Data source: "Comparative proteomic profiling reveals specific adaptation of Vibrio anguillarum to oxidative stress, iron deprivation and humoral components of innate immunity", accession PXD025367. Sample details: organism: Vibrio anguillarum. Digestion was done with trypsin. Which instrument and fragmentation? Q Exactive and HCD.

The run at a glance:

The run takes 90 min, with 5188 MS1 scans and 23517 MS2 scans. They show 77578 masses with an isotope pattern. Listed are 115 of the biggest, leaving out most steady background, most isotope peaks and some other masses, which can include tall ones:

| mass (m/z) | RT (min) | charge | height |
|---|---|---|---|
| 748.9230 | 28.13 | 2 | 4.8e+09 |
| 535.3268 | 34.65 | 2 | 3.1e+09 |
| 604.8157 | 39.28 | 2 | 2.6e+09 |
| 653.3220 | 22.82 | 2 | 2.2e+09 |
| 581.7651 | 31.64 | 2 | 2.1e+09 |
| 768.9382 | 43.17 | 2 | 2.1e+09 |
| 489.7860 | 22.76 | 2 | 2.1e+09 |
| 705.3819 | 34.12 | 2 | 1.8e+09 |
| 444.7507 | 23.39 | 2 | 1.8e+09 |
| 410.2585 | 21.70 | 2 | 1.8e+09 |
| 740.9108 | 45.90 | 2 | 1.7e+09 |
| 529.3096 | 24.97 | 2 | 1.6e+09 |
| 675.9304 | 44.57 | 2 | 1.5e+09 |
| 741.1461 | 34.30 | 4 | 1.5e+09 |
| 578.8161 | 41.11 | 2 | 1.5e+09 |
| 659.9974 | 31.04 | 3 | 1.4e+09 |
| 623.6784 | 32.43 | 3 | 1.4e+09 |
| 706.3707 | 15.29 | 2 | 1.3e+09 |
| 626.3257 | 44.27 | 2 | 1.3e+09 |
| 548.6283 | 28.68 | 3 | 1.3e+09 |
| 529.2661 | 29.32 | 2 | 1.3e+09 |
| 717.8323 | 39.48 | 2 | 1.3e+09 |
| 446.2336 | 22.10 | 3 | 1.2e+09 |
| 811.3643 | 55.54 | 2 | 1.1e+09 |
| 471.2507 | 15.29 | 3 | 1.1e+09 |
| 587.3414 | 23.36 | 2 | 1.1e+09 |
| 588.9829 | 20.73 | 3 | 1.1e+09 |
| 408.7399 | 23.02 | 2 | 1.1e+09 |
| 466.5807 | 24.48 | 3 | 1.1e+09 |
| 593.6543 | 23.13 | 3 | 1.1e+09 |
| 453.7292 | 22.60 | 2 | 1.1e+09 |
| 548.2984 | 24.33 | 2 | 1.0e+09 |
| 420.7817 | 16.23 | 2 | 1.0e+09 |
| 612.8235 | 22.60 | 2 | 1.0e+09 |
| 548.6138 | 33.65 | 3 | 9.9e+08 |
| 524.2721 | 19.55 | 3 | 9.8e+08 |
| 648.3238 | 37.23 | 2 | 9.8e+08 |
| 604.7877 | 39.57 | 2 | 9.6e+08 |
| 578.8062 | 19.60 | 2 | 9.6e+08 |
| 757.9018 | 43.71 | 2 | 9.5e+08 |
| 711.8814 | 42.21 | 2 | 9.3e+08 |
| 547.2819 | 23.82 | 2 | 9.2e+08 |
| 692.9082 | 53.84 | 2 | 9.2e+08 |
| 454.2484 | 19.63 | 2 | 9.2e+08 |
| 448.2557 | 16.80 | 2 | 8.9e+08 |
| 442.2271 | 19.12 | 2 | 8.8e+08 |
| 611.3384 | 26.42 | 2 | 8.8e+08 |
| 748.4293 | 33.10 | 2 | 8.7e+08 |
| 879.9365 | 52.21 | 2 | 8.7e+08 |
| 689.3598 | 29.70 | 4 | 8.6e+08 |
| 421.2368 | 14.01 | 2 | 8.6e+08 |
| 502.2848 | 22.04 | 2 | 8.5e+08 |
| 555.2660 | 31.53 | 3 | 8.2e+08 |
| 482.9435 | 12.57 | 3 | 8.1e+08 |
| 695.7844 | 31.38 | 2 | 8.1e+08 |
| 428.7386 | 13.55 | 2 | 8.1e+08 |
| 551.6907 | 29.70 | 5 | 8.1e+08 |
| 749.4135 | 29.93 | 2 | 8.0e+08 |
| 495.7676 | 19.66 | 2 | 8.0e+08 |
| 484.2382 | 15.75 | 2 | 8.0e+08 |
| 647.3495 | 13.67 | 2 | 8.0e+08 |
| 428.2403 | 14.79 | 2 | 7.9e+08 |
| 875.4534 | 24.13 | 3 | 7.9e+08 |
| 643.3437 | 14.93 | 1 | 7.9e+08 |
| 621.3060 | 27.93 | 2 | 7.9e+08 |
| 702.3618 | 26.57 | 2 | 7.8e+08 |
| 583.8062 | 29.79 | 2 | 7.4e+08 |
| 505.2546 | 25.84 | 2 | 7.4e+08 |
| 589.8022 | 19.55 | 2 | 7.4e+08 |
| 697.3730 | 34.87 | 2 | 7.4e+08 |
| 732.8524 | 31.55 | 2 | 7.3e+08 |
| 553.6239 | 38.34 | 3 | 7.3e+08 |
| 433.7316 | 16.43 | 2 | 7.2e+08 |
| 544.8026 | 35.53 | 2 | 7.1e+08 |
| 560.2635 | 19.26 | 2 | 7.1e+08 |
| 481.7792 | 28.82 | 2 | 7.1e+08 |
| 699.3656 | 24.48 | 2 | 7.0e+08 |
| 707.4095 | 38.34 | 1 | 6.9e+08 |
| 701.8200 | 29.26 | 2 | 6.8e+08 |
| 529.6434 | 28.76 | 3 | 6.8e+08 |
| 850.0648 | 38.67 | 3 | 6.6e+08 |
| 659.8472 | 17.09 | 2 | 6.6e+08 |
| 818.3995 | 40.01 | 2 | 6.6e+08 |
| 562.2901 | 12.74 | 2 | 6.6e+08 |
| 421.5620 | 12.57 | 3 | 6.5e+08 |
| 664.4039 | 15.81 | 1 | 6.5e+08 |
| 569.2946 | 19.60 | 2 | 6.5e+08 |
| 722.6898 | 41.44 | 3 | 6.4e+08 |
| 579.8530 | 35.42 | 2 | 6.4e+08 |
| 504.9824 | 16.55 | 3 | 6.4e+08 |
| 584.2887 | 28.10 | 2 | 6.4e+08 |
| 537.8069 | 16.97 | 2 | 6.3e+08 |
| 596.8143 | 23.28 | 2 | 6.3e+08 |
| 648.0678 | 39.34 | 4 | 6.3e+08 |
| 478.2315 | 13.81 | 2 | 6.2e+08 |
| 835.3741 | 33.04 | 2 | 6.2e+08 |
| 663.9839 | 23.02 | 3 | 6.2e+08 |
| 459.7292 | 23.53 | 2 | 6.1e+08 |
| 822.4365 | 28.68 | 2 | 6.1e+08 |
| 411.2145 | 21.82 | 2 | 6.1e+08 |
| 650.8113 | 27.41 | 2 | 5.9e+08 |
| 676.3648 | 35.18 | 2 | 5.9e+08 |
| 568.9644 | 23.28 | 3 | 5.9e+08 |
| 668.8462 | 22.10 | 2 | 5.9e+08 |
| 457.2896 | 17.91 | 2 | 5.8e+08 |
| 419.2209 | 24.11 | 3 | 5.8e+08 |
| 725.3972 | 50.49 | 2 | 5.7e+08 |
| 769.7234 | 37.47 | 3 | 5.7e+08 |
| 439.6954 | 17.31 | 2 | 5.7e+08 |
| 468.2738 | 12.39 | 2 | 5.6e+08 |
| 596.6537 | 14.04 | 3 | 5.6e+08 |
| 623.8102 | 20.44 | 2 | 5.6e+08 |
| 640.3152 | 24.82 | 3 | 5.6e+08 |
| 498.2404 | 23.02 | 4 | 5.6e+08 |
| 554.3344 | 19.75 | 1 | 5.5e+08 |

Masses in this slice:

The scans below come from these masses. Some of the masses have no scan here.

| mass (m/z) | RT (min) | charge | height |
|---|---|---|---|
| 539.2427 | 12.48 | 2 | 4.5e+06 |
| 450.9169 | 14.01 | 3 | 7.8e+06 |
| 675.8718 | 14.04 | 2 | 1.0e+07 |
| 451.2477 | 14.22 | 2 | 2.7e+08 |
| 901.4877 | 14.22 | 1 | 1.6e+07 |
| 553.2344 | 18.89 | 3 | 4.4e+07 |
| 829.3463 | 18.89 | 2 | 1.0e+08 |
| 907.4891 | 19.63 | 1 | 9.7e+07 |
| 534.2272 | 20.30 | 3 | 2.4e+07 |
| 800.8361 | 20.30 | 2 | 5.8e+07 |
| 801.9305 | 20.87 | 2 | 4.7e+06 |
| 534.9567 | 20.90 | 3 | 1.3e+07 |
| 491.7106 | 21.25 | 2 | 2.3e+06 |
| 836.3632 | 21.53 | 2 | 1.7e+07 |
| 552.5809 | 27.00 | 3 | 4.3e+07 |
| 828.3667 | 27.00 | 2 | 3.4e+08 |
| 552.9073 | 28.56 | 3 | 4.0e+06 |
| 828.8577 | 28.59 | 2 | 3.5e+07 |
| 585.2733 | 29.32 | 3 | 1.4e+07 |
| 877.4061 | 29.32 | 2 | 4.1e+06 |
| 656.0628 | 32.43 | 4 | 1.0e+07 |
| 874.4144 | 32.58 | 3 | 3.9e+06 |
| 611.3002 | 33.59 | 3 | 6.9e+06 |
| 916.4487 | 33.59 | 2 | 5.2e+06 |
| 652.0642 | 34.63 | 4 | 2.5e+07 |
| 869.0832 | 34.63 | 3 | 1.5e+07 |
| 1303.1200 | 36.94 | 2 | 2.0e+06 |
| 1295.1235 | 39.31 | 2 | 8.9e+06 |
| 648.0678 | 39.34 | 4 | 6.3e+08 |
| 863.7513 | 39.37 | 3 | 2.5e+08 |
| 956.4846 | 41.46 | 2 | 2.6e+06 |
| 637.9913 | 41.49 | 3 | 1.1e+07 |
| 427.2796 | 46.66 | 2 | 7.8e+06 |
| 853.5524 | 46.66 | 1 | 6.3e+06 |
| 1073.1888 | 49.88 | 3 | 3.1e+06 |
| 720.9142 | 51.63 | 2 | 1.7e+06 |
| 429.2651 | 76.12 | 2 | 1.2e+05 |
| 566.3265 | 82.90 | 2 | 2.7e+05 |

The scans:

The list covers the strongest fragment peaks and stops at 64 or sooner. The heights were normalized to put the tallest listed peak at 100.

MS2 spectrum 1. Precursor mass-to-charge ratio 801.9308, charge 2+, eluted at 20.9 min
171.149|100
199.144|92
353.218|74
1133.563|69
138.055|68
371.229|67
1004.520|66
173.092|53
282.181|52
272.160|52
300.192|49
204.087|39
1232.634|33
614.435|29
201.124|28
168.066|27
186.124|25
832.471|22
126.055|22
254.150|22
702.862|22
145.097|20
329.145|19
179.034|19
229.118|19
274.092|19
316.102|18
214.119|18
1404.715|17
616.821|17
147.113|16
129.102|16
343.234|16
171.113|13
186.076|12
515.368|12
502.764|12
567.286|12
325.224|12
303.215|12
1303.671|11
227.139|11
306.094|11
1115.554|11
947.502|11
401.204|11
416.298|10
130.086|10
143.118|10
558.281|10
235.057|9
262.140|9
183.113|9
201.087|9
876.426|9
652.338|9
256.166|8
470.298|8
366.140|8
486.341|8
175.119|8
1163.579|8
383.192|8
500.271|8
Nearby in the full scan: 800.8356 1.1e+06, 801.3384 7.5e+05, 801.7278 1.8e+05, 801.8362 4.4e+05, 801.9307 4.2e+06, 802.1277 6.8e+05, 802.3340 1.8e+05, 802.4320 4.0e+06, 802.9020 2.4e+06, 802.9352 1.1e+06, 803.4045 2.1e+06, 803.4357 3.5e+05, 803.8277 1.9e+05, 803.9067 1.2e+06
Ions assigned: 171.149 is a2 | 199.144 is b2 | 353.218 is b4-H2O | 1133.563 is y10 | 371.229 is b4 | 1004.520 is y9 | 173.092 is internal TA | 282.181 is b3-H2O | 272.160 is internal VTA | 300.192 is b3 | 1232.634 is y11 | 614.435 is y5 | 201.124 is internal VT | 832.471 is y7 | 254.150 is internal VTA-H2O | 702.862 is y13(2+) | 145.097 is internal TA-CO | 229.118 is internal VE | 1404.715 is y13 | 616.821 is y11(2+) | 147.113 is y1 | 129.102 is y1-H2O | 343.234 is a4 | 171.113 is internal AV | 515.368 is y4 | 502.764 is y9(2+) | 567.286 is y10(2+) | 303.215 is y2 | 1303.671 is y12 | 1115.554 is y10-H2O | 947.502 is y8 | 401.204 is internal TAVE | 416.298 is y3 | 130.086 is y1-NH3 | 143.118 is internal AV-CO | 558.281 is y10-H2O(2+) | 183.113 is internal VT-H2O | 652.338 is y12(2+) | 470.298 is b5
Proposed peptide: VVTAVEGDCDVVLRK - 0.99

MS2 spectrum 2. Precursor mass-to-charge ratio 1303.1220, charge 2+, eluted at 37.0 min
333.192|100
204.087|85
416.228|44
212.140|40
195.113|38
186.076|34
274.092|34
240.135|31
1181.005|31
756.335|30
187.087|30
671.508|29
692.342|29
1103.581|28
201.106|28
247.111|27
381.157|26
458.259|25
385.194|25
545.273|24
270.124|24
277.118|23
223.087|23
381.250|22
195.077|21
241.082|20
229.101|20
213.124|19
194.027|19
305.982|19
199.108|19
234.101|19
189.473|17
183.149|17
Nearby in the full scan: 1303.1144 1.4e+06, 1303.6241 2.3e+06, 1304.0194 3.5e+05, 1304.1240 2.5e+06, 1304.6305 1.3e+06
Ions assigned: 333.192 is y2 | 416.228 is y3-CH4SO | 756.335 is y5 | 692.342 is y5-CH4SO | 545.273 is y4-CH4SO | 381.250 is b4
Proposed peptide: GLLPMPRPEEEEVDKEFEM(+15.99)WK - 0.50; else GLLPM(+15.99)PRPEEEEVDKEFEMWK - 0.05; else another sequence or form - 0.45
Positional isomers that this scan does not fully resolve.

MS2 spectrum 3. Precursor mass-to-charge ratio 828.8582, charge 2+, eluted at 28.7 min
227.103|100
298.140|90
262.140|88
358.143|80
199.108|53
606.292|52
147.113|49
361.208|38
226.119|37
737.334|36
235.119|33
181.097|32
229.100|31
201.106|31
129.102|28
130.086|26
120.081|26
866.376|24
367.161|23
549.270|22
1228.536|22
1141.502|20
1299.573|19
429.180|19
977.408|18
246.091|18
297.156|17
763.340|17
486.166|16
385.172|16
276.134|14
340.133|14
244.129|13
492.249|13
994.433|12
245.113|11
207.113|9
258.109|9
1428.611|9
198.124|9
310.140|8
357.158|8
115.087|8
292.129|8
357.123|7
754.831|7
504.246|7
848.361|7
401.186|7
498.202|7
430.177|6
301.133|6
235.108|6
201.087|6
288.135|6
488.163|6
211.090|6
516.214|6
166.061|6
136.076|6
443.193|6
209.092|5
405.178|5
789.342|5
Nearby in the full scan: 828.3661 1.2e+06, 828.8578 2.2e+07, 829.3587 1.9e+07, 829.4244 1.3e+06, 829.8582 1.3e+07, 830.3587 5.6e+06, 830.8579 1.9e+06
Ions assigned: 227.103 is internal PQ(+0.98) | 298.140 is internal PQ(+0.98)A | 262.140 is y2 | 358.143 is b3 | 199.108 is internal PQ(+0.98)-CO | 606.292 is y6 | 147.113 is y1 | 361.208 is y3 | 737.334 is y7 | 229.100 is b2 | 201.106 is a2 | 129.102 is y1-H2O | 130.086 is y1-NH3 | 120.081 is imm F | 866.376 is y8 | 549.270 is y5 | 1228.536 is y11 | 1141.502 is y10 | 1299.573 is y12 | 429.180 is b4 | 977.408 is y9-NH3 | 246.091 is internal MGG | 763.340 is y14(2+) | 385.172 is internal PQ(+0.98)AS | 276.134 is internal FQ | 340.133 is b3-H2O | 244.129 is y2-H2O | 492.249 is y4 | 994.433 is y9 | 245.113 is y2-NH3 | 207.113 is internal SF-CO | 258.109 is internal QE | 1428.611 is y13 | 848.361 is y8-H2O | 401.186 is a4 | 498.202 is b5-H2O | 235.108 is internal SF | 201.087 is internal Q(+0.98)A | 211.090 is b2-H2O | 516.214 is b5 | 405.178 is internal FQE
Proposed peptide: MPQ(+0.98)ASFQEMGGMVDK - 0.99

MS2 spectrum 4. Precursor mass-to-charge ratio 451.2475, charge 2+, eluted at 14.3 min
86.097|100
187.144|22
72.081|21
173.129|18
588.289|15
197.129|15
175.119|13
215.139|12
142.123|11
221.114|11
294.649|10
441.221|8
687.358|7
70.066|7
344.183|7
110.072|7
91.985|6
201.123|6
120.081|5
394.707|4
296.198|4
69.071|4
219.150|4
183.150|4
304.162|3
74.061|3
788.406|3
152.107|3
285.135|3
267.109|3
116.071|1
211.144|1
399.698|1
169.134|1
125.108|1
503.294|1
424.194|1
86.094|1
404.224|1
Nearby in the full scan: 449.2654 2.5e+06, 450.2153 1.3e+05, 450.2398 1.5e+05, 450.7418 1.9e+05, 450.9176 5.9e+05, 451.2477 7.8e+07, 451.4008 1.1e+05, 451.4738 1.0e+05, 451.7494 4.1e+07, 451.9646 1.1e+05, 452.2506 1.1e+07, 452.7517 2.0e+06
Ions assigned: 86.097 is imm L/I | 187.144 is a2 | 72.081 is imm V | 173.129 is internal TV-CO | 588.289 is y4 | 197.129 is b2-H2O | 175.119 is y1 | 215.139 is b2 | 294.649 is y4(2+) | 441.221 is y3 | 687.358 is y5 | 344.183 is y5(2+) | 110.072 is imm H | 201.123 is internal TV | 120.081 is imm F | 394.707 is y6(2+) | 296.198 is b3-H2O | 304.162 is y2 | 74.061 is imm T | 788.406 is y6 | 285.135 is internal FH | 267.109 is internal HE | 424.194 is y3-NH3
Proposed peptide: ITVFHER - 0.99

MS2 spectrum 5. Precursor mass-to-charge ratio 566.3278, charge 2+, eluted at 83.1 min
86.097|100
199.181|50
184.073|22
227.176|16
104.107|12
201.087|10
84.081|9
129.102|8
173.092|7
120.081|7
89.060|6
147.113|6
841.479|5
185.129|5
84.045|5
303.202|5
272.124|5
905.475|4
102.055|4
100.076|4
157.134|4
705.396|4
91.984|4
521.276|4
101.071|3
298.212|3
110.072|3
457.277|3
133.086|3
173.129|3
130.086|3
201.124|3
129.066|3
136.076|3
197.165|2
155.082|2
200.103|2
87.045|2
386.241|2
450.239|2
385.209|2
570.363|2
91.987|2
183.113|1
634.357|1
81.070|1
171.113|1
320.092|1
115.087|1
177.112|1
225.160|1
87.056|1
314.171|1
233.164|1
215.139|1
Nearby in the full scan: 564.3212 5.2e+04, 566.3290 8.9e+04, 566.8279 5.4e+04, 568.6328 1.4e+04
Ions assigned: 86.097 is imm L/I | 199.181 is a2 | 227.176 is b2 | 201.087 is internal AE | 84.081 is imm K-NH3 | 129.102 is y1-H2O | 173.092 is internal AE-CO | 147.113 is y1 | 841.479 is y9-CH4SO | 185.129 is internal IA | 84.045 is imm E-H2O | 303.202 is y3 | 272.124 is internal AEA | 905.475 is y9 | 102.055 is imm E | 157.134 is internal IA-CO | 705.396 is y7 | 521.276 is y5 | 298.212 is b3 | 457.277 is y5-CH4SO | 130.086 is y1-NH3 | 386.241 is y4-CH4SO | 450.239 is y4 | 385.209 is internal IAEA | 570.363 is y6-CH4SO | 634.357 is y6 | 314.171 is internal IAE
Proposed peptide: LIAEALAM(+15.99)GVK - 0.99

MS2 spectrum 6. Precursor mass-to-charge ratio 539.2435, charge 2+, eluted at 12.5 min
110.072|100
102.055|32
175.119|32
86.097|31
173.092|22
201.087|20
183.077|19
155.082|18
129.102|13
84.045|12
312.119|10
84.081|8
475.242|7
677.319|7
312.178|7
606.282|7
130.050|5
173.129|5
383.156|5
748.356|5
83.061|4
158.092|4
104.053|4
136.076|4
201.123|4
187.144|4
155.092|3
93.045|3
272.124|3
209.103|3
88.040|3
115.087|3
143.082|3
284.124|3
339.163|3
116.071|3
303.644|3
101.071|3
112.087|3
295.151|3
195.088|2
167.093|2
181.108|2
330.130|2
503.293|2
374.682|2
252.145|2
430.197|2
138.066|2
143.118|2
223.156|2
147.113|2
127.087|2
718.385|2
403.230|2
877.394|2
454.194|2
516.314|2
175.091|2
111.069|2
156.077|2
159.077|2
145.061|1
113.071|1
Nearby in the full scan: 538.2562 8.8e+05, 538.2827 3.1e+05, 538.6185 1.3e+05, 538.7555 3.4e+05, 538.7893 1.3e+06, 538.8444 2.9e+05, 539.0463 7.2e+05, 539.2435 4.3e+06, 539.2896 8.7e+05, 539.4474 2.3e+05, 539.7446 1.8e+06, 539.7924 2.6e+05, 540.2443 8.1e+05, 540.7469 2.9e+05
Ions assigned: 110.072 is imm H | 102.055 is a1 | 175.119 is y1 | 173.092 is a2 | 201.087 is b2 | 183.077 is b2-H2O | 84.045 is imm E-H2O | 312.119 is b3-H2O | 475.242 is y3 | 677.319 is y5 | 312.178 is y2 | 606.282 is y4 | 383.156 is b4-H2O | 748.356 is y6 | 158.092 is y1-NH3 | 104.053 is imm M | 136.076 is imm Y | 272.124 is internal AEA | 115.087 is internal AA-CO | 143.082 is internal AA | 339.163 is y5(2+) | 303.644 is y4(2+) | 112.087 is imm R-NH3 | 295.151 is y2-NH3 | 330.130 is b3 | 374.682 is y6(2+) | 430.197 is y7-H2O(2+) | 877.394 is y7 | 454.194 is b5-H2O
Proposed peptide: EAEAAMYHR - 0.95; else EAEAAM(+15.99)FHR - 0.05
The evidence is split between these peptides.

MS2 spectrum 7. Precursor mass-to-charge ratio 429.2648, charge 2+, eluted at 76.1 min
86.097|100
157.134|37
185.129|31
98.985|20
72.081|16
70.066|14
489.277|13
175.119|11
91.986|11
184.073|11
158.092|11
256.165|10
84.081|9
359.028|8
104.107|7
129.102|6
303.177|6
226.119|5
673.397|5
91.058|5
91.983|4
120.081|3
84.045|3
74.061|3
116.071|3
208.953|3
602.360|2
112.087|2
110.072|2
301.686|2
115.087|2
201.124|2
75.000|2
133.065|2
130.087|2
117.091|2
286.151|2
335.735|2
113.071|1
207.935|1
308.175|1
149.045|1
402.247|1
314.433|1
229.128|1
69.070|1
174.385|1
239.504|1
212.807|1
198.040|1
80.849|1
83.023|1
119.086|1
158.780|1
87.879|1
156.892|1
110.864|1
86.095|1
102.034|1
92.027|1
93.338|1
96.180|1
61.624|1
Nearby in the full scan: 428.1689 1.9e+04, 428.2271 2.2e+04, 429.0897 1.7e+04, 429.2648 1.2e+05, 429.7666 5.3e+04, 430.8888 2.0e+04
Ions assigned: 86.097 is imm L/I | 157.134 is a2 | 185.129 is b2 | 72.081 is imm V | 489.277 is y5 | 175.119 is y1 | 158.092 is y1-NH3 | 256.165 is b3 | 303.177 is y3 | 673.397 is y7 | 602.360 is y6 | 112.087 is imm R-NH3 | 301.686 is y6(2+) | 201.124 is internal LS | 286.151 is y3-NH3 | 402.247 is y4 | 229.128 is y2-NH3
Proposed peptide: LAALSVGAR - 0.99

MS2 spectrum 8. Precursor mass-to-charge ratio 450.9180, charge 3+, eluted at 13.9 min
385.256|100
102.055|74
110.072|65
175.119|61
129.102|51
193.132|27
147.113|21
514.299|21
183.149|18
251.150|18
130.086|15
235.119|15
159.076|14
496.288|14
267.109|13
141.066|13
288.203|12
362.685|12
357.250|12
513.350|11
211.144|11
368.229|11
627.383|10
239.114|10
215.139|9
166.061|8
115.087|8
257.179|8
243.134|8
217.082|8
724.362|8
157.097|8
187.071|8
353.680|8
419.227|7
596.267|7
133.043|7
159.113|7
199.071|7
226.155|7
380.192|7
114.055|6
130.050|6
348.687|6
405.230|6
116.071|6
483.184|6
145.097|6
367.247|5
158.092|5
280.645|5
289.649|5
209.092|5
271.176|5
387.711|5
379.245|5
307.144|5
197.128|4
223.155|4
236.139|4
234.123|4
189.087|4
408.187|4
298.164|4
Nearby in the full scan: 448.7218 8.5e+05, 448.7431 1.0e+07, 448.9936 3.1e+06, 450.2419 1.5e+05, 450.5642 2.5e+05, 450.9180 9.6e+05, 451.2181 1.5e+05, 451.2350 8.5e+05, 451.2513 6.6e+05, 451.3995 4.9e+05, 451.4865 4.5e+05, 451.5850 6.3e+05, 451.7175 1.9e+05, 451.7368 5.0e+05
Ions assigned: 385.256 is y3 | 102.055 is imm E | 110.072 is imm H | 175.119 is y1 | 193.132 is y3(2+) | 514.299 is y4 | 183.149 is internal PI-CO | 251.150 is internal LH | 496.288 is y4-H2O | 267.109 is internal HE | 288.203 is y2 | 362.685 is b6(2+) | 211.144 is internal PI | 368.229 is y3-NH3 | 627.383 is y5 | 239.114 is internal HE-CO | 215.139 is internal EL-CO | 243.134 is internal EL | 217.082 is internal ES | 724.362 is b6 | 353.680 is b6-H2O(2+) | 419.227 is b7(2+) | 199.071 is internal ES-H2O | 380.192 is internal LHE | 483.184 is internal HESE | 367.247 is y3-H2O | 158.092 is y1-NH3 | 289.649 is b5-NH3(2+) | 271.176 is y2-NH3 | 379.245 is b3 | 223.155 is internal LH-CO | 189.087 is internal ES-CO | 298.164 is b5(2+)
Proposed peptide: KLHESELEPIR - 0.99

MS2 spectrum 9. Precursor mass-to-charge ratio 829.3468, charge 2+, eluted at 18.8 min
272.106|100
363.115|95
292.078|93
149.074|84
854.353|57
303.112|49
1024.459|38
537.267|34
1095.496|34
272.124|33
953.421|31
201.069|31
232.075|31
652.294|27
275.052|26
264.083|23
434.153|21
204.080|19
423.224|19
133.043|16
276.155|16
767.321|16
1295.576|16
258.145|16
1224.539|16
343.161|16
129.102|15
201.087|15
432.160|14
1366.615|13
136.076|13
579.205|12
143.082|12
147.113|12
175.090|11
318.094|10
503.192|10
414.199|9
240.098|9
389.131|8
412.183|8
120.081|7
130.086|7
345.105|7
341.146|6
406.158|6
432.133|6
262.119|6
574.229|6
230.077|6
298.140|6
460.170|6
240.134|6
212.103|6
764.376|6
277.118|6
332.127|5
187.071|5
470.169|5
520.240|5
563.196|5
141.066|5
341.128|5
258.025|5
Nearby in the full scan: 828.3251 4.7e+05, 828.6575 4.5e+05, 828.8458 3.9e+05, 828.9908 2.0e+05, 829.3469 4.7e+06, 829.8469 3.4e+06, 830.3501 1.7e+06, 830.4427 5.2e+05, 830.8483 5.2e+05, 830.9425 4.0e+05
Ions assigned: 363.115 is b3 | 292.078 is b2 | 854.353 is y7 | 303.112 is internal C(+57.02)AA | 1024.459 is y9 | 537.267 is y4 | 1095.496 is y10 | 272.124 is internal AAE | 953.421 is y8 | 232.075 is internal C(+57.02)A | 652.294 is y5 | 264.083 is a2 | 434.153 is b4 | 204.080 is internal C(+57.02)A-CO | 423.224 is y3 | 133.043 is imm C(cam) | 276.155 is y2 | 767.321 is y6 | 1295.576 is y12 | 258.145 is y2-H2O | 1224.539 is y11 | 343.161 is internal AAEA | 129.102 is y1-H2O | 201.087 is internal AE | 1366.615 is y13 | 143.082 is internal AA | 147.113 is y1 | 318.094 is internal SDD | 120.081 is imm F | 130.086 is y1-NH3 | 345.105 is b3-H2O | 406.158 is a4 | 432.133 is internal SDDN | 262.119 is internal NF | 230.077 is internal DN | 277.118 is internal FE | 520.240 is y4-NH3 | 563.196 is b5
Proposed peptide: MC(+57.02)AAEAAVSDDNFEK - 0.99

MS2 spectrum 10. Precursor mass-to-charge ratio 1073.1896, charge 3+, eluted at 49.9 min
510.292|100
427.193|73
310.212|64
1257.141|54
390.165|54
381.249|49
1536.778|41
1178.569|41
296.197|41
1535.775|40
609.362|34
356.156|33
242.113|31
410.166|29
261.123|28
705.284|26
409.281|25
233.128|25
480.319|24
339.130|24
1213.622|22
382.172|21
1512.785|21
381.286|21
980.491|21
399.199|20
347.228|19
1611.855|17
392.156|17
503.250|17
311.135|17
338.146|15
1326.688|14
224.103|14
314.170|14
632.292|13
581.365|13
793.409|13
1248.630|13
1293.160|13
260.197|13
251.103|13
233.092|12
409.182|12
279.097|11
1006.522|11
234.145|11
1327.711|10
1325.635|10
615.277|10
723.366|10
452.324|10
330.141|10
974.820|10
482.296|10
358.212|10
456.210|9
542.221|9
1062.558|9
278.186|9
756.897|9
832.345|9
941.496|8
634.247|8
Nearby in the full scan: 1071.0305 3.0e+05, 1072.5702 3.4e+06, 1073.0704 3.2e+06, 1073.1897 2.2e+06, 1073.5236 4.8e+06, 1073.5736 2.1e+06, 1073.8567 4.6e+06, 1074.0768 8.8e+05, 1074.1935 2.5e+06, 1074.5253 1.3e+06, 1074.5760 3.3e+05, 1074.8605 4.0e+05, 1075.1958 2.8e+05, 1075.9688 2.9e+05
Ions assigned: 510.292 is y4 | 427.193 is internal PGSNA | 1257.141 is y21(2+) | 390.165 is internal PYE | 356.156 is internal PGSN | 242.113 is internal PGS | 705.284 is b7 | 1213.622 is y10 | 1512.785 is y12 | 980.491 is y26(3+) | 347.228 is y3 | 1611.855 is y13 | 503.250 is internal PYEI | 224.103 is internal PGS-H2O | 632.292 is internal PYEIE | 793.409 is y7 | 1248.630 is y21-NH3(2+) | 260.197 is y2 | 251.103 is a2 | 279.097 is b2 | 330.141 is internal GSNA | 1062.558 is y18(2+) | 756.897 is y12(2+) | 941.496 is y16(2+) | 634.247 is b6
Proposed peptide: YDPGSNAPYEIENGVVWLTYRPADYSLK - 0.90

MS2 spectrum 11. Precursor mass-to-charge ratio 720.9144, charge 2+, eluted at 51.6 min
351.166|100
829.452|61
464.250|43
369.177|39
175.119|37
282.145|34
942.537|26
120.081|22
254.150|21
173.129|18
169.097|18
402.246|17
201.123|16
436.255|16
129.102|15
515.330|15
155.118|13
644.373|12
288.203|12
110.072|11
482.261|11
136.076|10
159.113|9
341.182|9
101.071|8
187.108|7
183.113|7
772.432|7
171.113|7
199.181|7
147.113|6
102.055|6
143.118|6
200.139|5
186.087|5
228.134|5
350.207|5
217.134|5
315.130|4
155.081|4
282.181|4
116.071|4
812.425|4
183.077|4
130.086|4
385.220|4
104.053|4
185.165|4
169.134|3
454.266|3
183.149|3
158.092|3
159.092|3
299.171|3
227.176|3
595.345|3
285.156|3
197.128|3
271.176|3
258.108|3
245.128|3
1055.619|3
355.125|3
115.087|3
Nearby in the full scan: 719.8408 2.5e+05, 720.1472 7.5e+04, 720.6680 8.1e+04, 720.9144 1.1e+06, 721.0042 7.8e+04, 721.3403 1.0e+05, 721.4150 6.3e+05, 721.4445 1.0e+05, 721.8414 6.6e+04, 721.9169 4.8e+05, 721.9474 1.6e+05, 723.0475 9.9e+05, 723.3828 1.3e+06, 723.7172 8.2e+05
Ions assigned: 829.452 is y7 | 369.177 is b4-NH3 | 175.119 is y1 | 282.145 is b3-NH3 | 942.537 is y8 | 173.129 is internal SL-CO | 169.097 is internal VS-H2O | 402.246 is y3 | 201.123 is internal SL | 515.330 is y4 | 644.373 is y5 | 288.203 is y2 | 482.261 is b5-NH3 | 159.113 is internal VS-CO | 101.071 is a1 | 187.108 is internal VS | 183.113 is internal SL-H2O | 772.432 is y6 | 171.113 is internal AV | 199.181 is internal LL-CO | 102.055 is imm E | 143.118 is internal AV-CO | 200.139 is internal IN-CO | 186.087 is internal GQ | 228.134 is internal IN | 315.130 is internal GQE | 812.425 is y7-NH3 | 183.077 is b2-NH3 | 385.220 is y3-NH3 | 158.092 is y1-NH3 | 299.171 is b3 | 227.176 is internal LL | 595.345 is b6-NH3 | 271.176 is a3 | 258.108 is internal QE | 1055.619 is y9
Proposed peptide: QAVSLLGQEINIR - 0.99

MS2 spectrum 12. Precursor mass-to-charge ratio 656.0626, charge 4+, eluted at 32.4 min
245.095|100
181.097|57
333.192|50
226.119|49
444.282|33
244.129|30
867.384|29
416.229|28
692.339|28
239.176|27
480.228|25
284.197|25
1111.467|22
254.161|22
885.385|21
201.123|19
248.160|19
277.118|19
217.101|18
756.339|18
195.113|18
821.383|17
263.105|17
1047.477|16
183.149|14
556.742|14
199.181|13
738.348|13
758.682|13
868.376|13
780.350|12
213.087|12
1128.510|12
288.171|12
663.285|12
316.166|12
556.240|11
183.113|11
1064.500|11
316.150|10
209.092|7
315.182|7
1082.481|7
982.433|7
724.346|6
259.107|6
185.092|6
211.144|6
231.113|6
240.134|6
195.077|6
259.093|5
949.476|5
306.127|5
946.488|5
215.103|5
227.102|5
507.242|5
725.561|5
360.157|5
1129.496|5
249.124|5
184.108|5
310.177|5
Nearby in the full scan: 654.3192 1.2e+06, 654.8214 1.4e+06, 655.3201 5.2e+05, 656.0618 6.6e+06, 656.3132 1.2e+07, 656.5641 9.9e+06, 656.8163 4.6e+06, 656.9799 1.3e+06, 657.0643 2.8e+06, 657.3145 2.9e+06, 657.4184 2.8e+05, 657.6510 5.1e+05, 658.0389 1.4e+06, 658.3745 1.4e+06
Ions assigned: 333.192 is y2 | 416.229 is y3-CH4SO | 692.339 is y5-CH4SO | 480.228 is y3 | 284.197 is b3 | 1111.467 is y8-NH3 | 885.385 is y6 | 756.339 is y5 | 821.383 is y6-CH4SO | 1047.477 is y16(2+) | 556.742 is y8-NH3(2+) 13C | 1128.510 is y8 | 316.166 is y2-NH3 | 556.240 is y8-NH3(2+) | 1064.500 is y8-CH4SO | 315.182 is y2-H2O | 724.346 is internal PM(+15.99)PRPE | 949.476 is y7-CH4SO | 507.242 is y7(2+)
Proposed peptide: GLLPM(+15.99)PRPEEEEVDKEFEM(+15.99)WK - 0.90

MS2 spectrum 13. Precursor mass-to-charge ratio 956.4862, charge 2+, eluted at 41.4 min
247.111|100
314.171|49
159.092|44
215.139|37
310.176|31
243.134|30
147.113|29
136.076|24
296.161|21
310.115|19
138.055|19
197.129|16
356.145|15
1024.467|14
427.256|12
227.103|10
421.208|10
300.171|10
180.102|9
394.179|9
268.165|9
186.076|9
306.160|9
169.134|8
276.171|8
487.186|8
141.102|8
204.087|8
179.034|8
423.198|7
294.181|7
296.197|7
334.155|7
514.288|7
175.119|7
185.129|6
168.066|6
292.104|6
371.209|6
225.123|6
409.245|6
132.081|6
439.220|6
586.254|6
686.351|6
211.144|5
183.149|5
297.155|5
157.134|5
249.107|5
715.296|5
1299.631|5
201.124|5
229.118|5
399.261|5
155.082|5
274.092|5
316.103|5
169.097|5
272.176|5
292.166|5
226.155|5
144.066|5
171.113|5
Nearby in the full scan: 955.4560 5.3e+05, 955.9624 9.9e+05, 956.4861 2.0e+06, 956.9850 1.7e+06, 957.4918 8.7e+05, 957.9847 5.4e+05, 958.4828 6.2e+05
Ions assigned: 314.171 is b3 | 159.092 is imm W | 215.139 is a2 | 310.176 is y2 | 243.134 is b2 | 147.113 is y1 | 136.076 is imm Y | 296.161 is b3-H2O | 356.145 is internal PEE | 1024.467 is y8 | 427.256 is b4 | 227.103 is internal PE | 421.208 is y3-H2O | 300.171 is internal LW | 306.160 is internal WF-CO | 276.171 is internal FK | 487.186 is internal PEEM | 334.155 is internal WF | 185.129 is internal IA | 371.209 is internal ALW | 225.123 is b2-H2O | 409.245 is b4-H2O | 439.220 is y3 | 586.254 is internal PEEMV | 157.134 is internal IA-CO | 715.296 is internal PEEMVE | 1299.631 is y10 | 201.124 is internal VE-CO | 229.118 is internal VE | 399.261 is a4 | 272.176 is internal LW-CO | 292.166 is y2-H2O | 226.155 is internal KP
Proposed peptide: EIALWFKPEEMVEYK - 0.99

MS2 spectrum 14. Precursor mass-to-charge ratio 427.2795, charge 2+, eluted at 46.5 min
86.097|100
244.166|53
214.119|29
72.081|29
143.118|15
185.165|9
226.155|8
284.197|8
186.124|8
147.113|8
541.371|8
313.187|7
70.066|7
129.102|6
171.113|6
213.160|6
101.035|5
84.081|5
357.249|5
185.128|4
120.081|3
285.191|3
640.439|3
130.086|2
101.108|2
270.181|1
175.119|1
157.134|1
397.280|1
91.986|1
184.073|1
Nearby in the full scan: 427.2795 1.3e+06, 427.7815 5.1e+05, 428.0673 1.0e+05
Ions assigned: 86.097 is imm L/I | 244.166 is y2 | 214.119 is b2 | 72.081 is imm V | 185.165 is internal LV-CO | 226.155 is y2-H2O | 284.197 is internal VLA | 186.124 is a2 | 147.113 is y1 | 541.371 is y5 | 313.187 is b3 | 70.066 is imm P | 129.102 is y1-H2O | 213.160 is internal LV | 101.035 is b1 | 84.081 is imm K-NH3 | 357.249 is y3 | 185.128 is internal LA | 285.191 is a3 | 640.439 is y6 | 130.086 is y1-NH3 | 101.108 is imm K | 157.134 is internal LA-CO | 397.280 is internal LVLA
Proposed peptide: (+43.01)-GLVLALPK - 0.90

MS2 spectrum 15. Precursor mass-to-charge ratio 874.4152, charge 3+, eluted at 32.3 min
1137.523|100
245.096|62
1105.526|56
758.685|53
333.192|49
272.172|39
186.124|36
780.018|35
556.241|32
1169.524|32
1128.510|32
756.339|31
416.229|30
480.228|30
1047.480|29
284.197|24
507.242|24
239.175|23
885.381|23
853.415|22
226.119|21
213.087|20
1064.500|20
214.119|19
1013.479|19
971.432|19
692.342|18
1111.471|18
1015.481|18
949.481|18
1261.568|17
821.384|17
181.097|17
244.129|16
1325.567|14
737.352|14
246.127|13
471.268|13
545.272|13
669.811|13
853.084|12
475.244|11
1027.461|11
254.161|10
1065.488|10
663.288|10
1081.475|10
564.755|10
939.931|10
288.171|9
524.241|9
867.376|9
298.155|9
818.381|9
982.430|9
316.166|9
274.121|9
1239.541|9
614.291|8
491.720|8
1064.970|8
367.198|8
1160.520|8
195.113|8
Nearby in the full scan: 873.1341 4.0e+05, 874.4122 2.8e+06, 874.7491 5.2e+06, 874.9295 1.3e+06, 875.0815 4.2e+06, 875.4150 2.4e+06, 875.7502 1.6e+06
Same neutral mass as scan 12, in a different charge state and at about the same time. Shared peaks include scan 12's b3, y2, y3, y5, y6, y7(2+), y8 and y16(2+).
Ions assigned: 1137.523 is y18-CH4SO(2+) | 333.192 is y2 | 780.018 is y18(3+) | 556.241 is y8-NH3(2+) | 1169.524 is y18(2+) | 1128.510 is y8 | 756.339 is y5 | 416.229 is y3-CH4SO | 480.228 is y3 | 1047.480 is y16(2+) | 284.197 is b3 | 507.242 is y7(2+) | 885.381 is y6 | 853.415 is precursor-CH4SO(3+) 13C | 1064.500 is y8-CH4SO | 1013.479 is y7 | 692.342 is y5-CH4SO | 1111.471 is y8-NH3 | 1015.481 is y16-CH4SO(2+) | 949.481 is y7-CH4SO | 821.384 is y6-CH4SO | 471.268 is internal LLPM(+15.99) | 545.272 is y4-CH4SO | 669.811 is y10-H2O(2+) | 853.084 is precursor-CH4SO(3+) | 475.244 is y7-CH4SO(2+) | 564.755 is y8(2+) | 867.376 is y6-H2O | 316.166 is y2-NH3 | 614.291 is y9(2+) | 1160.520 is y18-H2O(2+)
Proposed peptide: GLLPM(+15.99)PRPEEEEVDKEFEM(+15.99)WK - 0.90

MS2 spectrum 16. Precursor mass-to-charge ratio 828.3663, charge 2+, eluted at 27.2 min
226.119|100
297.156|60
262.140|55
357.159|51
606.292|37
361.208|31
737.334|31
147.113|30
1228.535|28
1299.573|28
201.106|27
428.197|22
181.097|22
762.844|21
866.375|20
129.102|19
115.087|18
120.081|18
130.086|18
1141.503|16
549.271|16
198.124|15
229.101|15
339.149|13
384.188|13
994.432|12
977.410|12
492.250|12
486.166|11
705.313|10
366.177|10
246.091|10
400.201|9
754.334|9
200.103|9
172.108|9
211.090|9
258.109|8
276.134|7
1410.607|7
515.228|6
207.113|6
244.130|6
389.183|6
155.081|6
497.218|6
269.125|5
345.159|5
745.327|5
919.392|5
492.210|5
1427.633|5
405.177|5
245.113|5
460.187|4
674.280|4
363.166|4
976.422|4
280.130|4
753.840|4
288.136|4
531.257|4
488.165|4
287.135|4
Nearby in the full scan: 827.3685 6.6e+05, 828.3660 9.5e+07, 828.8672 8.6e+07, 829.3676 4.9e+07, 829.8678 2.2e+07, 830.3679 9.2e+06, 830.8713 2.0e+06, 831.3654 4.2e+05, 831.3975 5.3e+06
Against scan 3, this peptide measures about 0.98 Da lighter. The peaks in common include scan 3's y5, y6, y7, y8, y9, y10, y11 and y12. Shifted by that mass, divided by the ion's charge: that scan's b3 to 357.159, b4 to 428.197, b5 to 515.228, y13 to 1427.633, y14(2+) to 762.844.
Ions assigned: 226.119 is internal PQ | 297.156 is internal PQA | 262.140 is y2 | 357.159 is b3 | 606.292 is y6 | 361.208 is y3 | 737.334 is y7 | 147.113 is y1 | 1228.535 is y11 | 1299.573 is y12 | 201.106 is a2 | 428.197 is b4 | 762.844 is y14(2+) | 866.375 is y8 | 129.102 is y1-H2O | 120.081 is imm F | 130.086 is y1-NH3 | 1141.503 is y10 | 549.271 is y5 | 198.124 is internal PQ-CO | 229.101 is b2 | 339.149 is b3-H2O | 384.188 is internal PQAS | 994.432 is y9 | 977.410 is y9-NH3 | 492.250 is y4 | 705.313 is y13-H2O(2+) | 246.091 is internal MGG | 400.201 is a4 | 754.334 is y14-NH3(2+) | 200.103 is internal QA | 172.108 is internal QA-CO | 211.090 is b2-H2O | 258.109 is internal QE | 276.134 is internal FQ | 1410.607 is y13-NH3 | 515.228 is b5 | 244.130 is y2-H2O | 497.218 is b5-H2O | 269.125 is internal QAS-H2O | 345.159 is internal GGMV | 919.392 is b8 | 492.210 is internal SFQE | 1427.633 is y13 | 405.177 is internal FQE | 245.113 is y2-NH3 | 363.166 is internal SFQ | 976.422 is y9-H2O | 753.840 is y14-H2O(2+) | 288.136 is internal GMV | 531.257 is y5-H2O | 287.135 is internal QAS
Proposed peptide: MPQASFQEMGGMVDK - 0.99

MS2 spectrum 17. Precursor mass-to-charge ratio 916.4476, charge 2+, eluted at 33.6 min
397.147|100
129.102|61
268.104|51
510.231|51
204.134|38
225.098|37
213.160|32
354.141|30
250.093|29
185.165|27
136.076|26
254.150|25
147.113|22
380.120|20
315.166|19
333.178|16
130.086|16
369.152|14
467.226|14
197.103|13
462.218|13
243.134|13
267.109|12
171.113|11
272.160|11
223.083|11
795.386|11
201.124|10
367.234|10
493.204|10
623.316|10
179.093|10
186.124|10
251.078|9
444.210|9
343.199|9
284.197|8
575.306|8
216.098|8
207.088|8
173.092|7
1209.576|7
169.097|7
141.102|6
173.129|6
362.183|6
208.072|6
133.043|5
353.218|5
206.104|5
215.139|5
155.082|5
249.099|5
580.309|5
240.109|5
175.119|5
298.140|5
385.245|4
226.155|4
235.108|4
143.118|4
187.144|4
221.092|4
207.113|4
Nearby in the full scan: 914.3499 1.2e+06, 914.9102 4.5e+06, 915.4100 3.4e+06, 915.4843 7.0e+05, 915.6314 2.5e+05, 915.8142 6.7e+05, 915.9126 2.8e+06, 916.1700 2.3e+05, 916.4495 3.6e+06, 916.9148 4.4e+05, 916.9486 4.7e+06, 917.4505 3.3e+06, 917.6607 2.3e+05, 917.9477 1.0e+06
Ions assigned: 397.147 is b3 | 129.102 is y1-H2O | 268.104 is b2 | 510.231 is b4 | 204.134 is y2 | 250.093 is b2-H2O | 136.076 is imm Y | 147.113 is y1 | 315.166 is y3-H2O | 333.178 is y3 | 130.086 is y1-NH3 | 369.152 is a3 | 462.218 is y4 | 243.134 is internal EL | 267.109 is internal HE | 795.386 is y7 | 201.124 is internal IS | 623.316 is b5 | 186.124 is y2-H2O | 444.210 is y4-H2O | 575.306 is y5 | 216.098 is internal SQ | 1209.576 is y11 | 173.129 is internal IS-CO | 215.139 is internal EL-CO | 249.099 is internal HE-H2O | 240.109 is a2 | 221.092 is internal GY
Proposed peptide: (+43.01)-SHELISQAQGYLEEGK - 0.90

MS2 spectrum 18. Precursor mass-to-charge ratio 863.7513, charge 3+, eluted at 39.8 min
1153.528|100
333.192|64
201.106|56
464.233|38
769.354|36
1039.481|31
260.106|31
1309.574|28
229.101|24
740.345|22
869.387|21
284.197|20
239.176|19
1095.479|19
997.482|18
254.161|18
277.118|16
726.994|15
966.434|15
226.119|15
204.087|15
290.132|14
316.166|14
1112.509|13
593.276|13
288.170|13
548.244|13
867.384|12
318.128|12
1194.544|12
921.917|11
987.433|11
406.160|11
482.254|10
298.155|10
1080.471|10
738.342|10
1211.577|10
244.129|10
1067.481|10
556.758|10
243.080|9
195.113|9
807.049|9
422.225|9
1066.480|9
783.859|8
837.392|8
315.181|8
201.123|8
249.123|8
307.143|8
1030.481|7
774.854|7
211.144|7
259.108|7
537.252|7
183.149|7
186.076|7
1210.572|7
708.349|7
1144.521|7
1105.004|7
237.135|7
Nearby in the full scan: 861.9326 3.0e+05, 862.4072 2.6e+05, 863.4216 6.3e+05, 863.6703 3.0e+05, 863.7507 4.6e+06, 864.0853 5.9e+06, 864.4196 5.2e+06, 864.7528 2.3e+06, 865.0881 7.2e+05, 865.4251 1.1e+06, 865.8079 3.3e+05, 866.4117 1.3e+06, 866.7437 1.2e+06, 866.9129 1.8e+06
Compared with scan 15, this peptide measures about 31.99 Da lighter. Recurring here: that scan's b3 and y2. Shifted by that mass, divided by the ion's charge: scan 15's y18(2+) to 1153.528, y18(3+) to 769.354.
Ions assigned: 1153.528 is y18(2+) | 333.192 is y2 | 201.106 is internal PM-CO | 464.233 is y3 | 769.354 is y18(3+) | 1039.481 is y16(2+) | 229.101 is internal PM | 740.345 is y5 | 869.387 is y6 | 284.197 is b3 | 1095.479 is y8-NH3 | 997.482 is y7 | 254.161 is internal PR | 277.118 is internal EF | 290.132 is internal MW-CO | 316.166 is y2-NH3 | 1112.509 is y8 | 593.276 is y4 | 548.244 is y8-NH3(2+) | 318.128 is internal MW | 1194.544 is y9-NH3 | 406.160 is internal EFE | 482.254 is internal PMPR | 738.342 is internal PRPEEE | 1211.577 is y9 | 244.129 is internal DK | 556.758 is y8(2+) | 807.049 is y19(3+) | 315.181 is y2-H2O | 249.123 is internal EF-CO | 1030.481 is y16-H2O(2+) | 211.144 is internal LP | 259.108 is internal EF-H2O | 183.149 is internal LP-CO | 708.349 is internal PMPRPE | 1144.521 is y18-H2O(2+) | 1105.004 is y17(2+)
Proposed peptide: GLLPMPRPEEEEVDKEFEMWK - 0.99

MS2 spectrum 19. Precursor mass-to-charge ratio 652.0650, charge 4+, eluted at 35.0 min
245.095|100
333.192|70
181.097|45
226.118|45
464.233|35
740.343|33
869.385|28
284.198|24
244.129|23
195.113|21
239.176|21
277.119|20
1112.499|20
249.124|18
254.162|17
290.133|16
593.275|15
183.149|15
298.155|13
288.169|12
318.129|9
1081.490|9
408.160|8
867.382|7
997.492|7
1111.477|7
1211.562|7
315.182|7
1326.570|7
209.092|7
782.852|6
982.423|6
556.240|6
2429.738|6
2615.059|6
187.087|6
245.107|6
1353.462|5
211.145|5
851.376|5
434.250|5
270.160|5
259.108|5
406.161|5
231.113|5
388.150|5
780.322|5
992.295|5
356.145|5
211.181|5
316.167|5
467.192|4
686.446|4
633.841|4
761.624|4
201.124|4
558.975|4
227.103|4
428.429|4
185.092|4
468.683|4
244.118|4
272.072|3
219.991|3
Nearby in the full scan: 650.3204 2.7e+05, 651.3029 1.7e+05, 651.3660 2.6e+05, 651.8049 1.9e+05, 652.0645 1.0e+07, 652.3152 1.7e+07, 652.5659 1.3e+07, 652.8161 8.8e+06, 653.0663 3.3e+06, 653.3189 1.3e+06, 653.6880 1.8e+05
Compared with scan 12, the neutral mass is about 15.99 Da lighter. Recurring here: that scan's b3 and y2. Shifted by that mass: that scan's y3 to 464.233, y5 to 740.343, y6 to 869.385, y8 to 1112.499.
Ions assigned: 333.192 is y2 | 464.233 is y3 | 740.343 is y5 | 869.385 is y6 | 284.198 is b3 | 1112.499 is y8 | 593.275 is y4 | 408.160 is internal FEM | 315.182 is y2-H2O | 851.376 is y6-H2O | 406.161 is internal EFE | 388.150 is internal EFE-H2O | 356.145 is internal PEE | 316.167 is y2-NH3
Proposed peptide: GLLPM(+15.99)PRPEEEEVDKEFEMWK - 0.90

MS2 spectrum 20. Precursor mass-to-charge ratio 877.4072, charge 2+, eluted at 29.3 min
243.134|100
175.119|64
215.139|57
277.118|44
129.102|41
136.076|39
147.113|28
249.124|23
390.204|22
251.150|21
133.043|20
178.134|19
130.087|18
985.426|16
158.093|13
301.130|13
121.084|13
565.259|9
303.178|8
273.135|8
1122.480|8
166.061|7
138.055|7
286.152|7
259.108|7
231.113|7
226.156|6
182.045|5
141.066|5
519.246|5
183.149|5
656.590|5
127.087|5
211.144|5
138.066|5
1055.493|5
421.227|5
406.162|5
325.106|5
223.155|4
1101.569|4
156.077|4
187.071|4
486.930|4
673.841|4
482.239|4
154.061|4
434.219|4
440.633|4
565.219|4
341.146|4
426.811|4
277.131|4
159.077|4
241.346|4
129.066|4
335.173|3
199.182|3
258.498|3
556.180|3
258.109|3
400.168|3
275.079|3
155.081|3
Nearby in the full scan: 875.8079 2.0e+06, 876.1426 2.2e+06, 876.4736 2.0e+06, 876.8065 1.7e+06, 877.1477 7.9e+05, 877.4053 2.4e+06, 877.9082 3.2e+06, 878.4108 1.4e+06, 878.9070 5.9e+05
Ions assigned: 243.134 is b2 | 175.119 is y1 | 215.139 is a2 | 277.118 is internal EF | 136.076 is imm Y | 249.124 is internal EF-CO | 390.204 is b3 | 251.150 is internal LH | 985.426 is y7 | 158.093 is y1-NH3 | 301.130 is internal HY | 565.259 is y4 | 303.178 is y2 | 273.135 is internal HY-CO | 1122.480 is y8 | 286.152 is y2-NH3 | 259.108 is internal EF-H2O | 519.246 is b4 | 406.162 is internal EFE | 223.155 is internal LH-CO | 434.219 is y3 | 258.109 is internal QE
Proposed peptide: IEFELHYQEMMQR - 0.99

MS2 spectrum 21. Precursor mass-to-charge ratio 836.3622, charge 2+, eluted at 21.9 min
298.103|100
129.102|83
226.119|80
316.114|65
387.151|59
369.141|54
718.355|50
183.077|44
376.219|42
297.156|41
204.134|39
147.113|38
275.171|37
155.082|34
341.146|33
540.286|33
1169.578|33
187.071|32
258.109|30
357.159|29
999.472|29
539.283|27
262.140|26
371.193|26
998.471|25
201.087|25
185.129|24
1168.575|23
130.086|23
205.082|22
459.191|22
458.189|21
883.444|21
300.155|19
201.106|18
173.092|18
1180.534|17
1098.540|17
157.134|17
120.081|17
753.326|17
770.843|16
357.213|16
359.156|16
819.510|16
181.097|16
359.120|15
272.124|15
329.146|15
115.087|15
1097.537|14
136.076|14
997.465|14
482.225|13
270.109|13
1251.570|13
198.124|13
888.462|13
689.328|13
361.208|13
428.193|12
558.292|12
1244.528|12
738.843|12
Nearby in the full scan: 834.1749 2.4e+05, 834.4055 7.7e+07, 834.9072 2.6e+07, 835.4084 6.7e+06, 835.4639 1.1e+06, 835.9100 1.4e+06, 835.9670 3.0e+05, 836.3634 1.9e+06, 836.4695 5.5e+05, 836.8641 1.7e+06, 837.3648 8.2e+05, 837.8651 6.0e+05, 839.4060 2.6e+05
Relative to scan 16, this peptide measures about 15.99 Da heavier. Shared peaks include scan 16's b3, b4, y1, y2 and y3. Moved by the same mass, divided by the ion's charge: that scan's y7 to 753.326, y11 to 1244.528, y14(2+) to 770.843.
Ions assigned: 129.102 is y1-H2O | 147.113 is y1 | 357.159 is b3 | 262.140 is y2 | 130.086 is y1-NH3 | 201.106 is a2 | 1180.534 is y11-CH4SO | 120.081 is imm F | 753.326 is y7 | 770.843 is y14(2+) | 1251.570 is y12-CH4SO | 689.328 is y7-CH4SO | 361.208 is y3 | 428.193 is b4 | 1244.528 is y11 | 738.843 is y14-CH4SO(2+)
Proposed peptide: MPQASFQEM(+15.99)GGMVDK - 0.60; else MPQASFQEMGGM(+15.99)VDK - 0.30
Positional isomers that this scan does not fully resolve.

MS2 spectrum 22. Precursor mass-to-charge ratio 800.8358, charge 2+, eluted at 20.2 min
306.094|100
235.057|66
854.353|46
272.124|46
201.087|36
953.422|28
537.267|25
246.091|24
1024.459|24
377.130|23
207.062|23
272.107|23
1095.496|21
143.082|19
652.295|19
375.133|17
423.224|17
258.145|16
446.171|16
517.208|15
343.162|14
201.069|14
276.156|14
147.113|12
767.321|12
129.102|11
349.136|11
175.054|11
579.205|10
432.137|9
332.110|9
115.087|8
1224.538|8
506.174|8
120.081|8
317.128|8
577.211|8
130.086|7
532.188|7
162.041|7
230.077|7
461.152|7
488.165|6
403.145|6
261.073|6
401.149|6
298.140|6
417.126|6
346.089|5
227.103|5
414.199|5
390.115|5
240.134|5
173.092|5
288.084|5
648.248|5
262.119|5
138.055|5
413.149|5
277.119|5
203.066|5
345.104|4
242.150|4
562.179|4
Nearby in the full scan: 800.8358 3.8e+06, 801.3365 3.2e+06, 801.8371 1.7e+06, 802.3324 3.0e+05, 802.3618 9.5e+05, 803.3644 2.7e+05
Compared with scan 9, the neutral mass is about 57.02 Da lighter. Recurring here: that scan's y4, y5, y6, y7, y8, y9, y10 and y11. Moved by the same mass: scan 9's b2 to 235.057, b3 to 306.094, b4 to 377.130, b5 to 506.174.
Ions assigned: 306.094 is b3 | 235.057 is b2 | 854.353 is y7 | 272.124 is internal AAE | 201.087 is internal AE | 953.422 is y8 | 537.267 is y4 | 246.091 is internal CAA | 1024.459 is y9 | 377.130 is b4 | 207.062 is a2 | 1095.496 is y10 | 143.082 is internal AA | 652.295 is y5 | 375.133 is internal CAAE | 423.224 is y3 | 258.145 is y2-H2O | 343.162 is internal AAEA | 276.156 is y2 | 147.113 is y1 | 767.321 is y6 | 129.102 is y1-H2O | 349.136 is a4 | 175.054 is internal CA | 432.137 is internal SDDN | 115.087 is internal AA-CO | 1224.538 is y11 | 506.174 is b5 | 120.081 is imm F | 577.211 is b6 | 130.086 is y1-NH3 | 230.077 is internal DN | 488.165 is b5-H2O | 173.092 is internal AE-CO | 288.084 is b3-H2O | 648.248 is b7 | 262.119 is internal NF | 277.119 is internal FE | 203.066 is internal SD | 345.104 is internal DDN | 242.150 is internal AAV
Proposed peptide: MCAAEAAVSDDNFEK - 0.99

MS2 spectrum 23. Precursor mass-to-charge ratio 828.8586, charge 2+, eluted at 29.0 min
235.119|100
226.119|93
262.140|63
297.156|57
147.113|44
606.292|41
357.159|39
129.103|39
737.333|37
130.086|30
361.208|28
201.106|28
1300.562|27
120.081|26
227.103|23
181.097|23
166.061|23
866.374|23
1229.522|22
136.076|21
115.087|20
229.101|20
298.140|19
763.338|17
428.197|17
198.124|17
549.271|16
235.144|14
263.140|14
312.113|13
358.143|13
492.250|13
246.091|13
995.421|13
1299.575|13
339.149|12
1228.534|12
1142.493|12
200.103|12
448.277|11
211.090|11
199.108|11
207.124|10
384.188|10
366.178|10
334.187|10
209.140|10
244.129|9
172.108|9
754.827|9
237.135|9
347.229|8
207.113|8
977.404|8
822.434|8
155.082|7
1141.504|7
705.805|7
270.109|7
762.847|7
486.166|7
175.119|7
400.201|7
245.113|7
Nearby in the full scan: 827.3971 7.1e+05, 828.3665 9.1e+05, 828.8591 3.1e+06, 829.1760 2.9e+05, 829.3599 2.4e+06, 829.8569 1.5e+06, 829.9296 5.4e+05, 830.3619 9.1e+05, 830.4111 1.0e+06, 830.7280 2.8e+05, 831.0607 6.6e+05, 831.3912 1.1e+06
The same precursor as scan 3 and at about the same time. A modification may sit on another residue here, which would move the fragments between the two sites. Shared peaks include that scan's y2, y3, y4, y5, y6, y7, y8 and y14(2+).
Ions assigned: 226.119 is internal PQ | 262.140 is y2 | 297.156 is internal PQA | 147.113 is y1 | 606.292 is y6 | 357.159 is b3 | 129.103 is y1-H2O | 737.333 is y7 | 130.086 is y1-NH3 | 361.208 is y3 | 201.106 is a2 | 1300.562 is y12 | 120.081 is imm F | 866.374 is y8 | 1229.522 is y11 | 229.101 is b2 | 763.338 is y14(2+) | 428.197 is b4 | 198.124 is internal PQ-CO | 549.271 is y5 | 492.250 is y4 | 246.091 is internal MGG | 995.421 is y9 | 339.149 is b3-H2O | 1142.493 is y10 | 200.103 is internal QA | 211.090 is b2-H2O | 384.188 is internal PQAS | 244.129 is y2-H2O | 172.108 is internal QA-CO | 754.827 is y14-NH3(2+) | 977.404 is y9-H2O | 705.805 is y13-H2O(2+) | 400.201 is a4 | 245.113 is y2-NH3
Proposed peptide: MPQASFQ(+0.98)EMGGMVDK - 0.99

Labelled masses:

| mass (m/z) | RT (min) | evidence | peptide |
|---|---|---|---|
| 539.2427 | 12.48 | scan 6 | EAEAAMYHR |
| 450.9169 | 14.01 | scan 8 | KLHESELEPIR |
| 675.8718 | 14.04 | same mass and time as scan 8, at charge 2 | KLHESELEPIR |
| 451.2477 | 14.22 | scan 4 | ITVFHER |
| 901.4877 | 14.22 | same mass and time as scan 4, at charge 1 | ITVFHER |
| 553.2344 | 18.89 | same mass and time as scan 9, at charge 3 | MC(+57.02)AAEAAVSDDNFEK |
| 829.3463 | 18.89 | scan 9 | MC(+57.02)AAEAAVSDDNFEK |
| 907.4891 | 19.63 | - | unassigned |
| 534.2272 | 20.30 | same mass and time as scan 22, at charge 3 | MCAAEAAVSDDNFEK |
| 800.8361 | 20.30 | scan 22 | MCAAEAAVSDDNFEK |
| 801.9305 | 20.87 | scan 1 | VVTAVEGDCDVVLRK |
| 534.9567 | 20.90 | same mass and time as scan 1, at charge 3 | VVTAVEGDCDVVLRK |
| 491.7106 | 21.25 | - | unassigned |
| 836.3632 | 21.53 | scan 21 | MPQASFQEM(+15.99)GGMVDK (site uncertain) |
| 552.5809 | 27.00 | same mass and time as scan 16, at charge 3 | MPQASFQEMGGMVDK |
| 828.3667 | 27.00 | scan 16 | MPQASFQEMGGMVDK |
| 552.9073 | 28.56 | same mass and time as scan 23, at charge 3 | MPQASFQ(+0.98)EMGGMVDK |
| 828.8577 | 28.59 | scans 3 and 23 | MPQ(+0.98)ASFQEMGGMVDK |
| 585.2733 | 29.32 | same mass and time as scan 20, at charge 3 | IEFELHYQEMMQR |
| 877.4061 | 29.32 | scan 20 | IEFELHYQEMMQR |
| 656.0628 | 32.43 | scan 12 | GLLPM(+15.99)PRPEEEEVDKEFEM(+15.99)WK |
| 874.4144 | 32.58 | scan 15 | GLLPM(+15.99)PRPEEEEVDKEFEM(+15.99)WK |
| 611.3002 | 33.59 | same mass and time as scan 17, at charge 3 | (+43.01)-SHELISQAQGYLEEGK |
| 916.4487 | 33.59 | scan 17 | (+43.01)-SHELISQAQGYLEEGK |
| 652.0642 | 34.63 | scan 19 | GLLPM(+15.99)PRPEEEEVDKEFEMWK |
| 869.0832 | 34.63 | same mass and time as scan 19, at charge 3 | GLLPM(+15.99)PRPEEEEVDKEFEMWK |
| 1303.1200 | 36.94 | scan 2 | GLLPMPRPEEEEVDKEFEM(+15.99)WK (uncertain) |
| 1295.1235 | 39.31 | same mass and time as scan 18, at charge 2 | GLLPMPRPEEEEVDKEFEMWK |
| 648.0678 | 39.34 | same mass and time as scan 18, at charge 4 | GLLPMPRPEEEEVDKEFEMWK |
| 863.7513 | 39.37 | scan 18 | GLLPMPRPEEEEVDKEFEMWK |
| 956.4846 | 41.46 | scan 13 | EIALWFKPEEMVEYK |
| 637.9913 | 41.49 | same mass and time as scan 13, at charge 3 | EIALWFKPEEMVEYK |
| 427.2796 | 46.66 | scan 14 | (+43.01)-GLVLALPK |
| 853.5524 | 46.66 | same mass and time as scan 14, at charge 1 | (+43.01)-GLVLALPK |
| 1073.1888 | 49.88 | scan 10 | YDPGSNAPYEIENGVVWLTYRPADYSLK |
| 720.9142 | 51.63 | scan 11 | QAVSLLGQEINIR |
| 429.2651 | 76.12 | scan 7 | LAALSVGAR |
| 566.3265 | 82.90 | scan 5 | LIAEALAM(+15.99)GVK |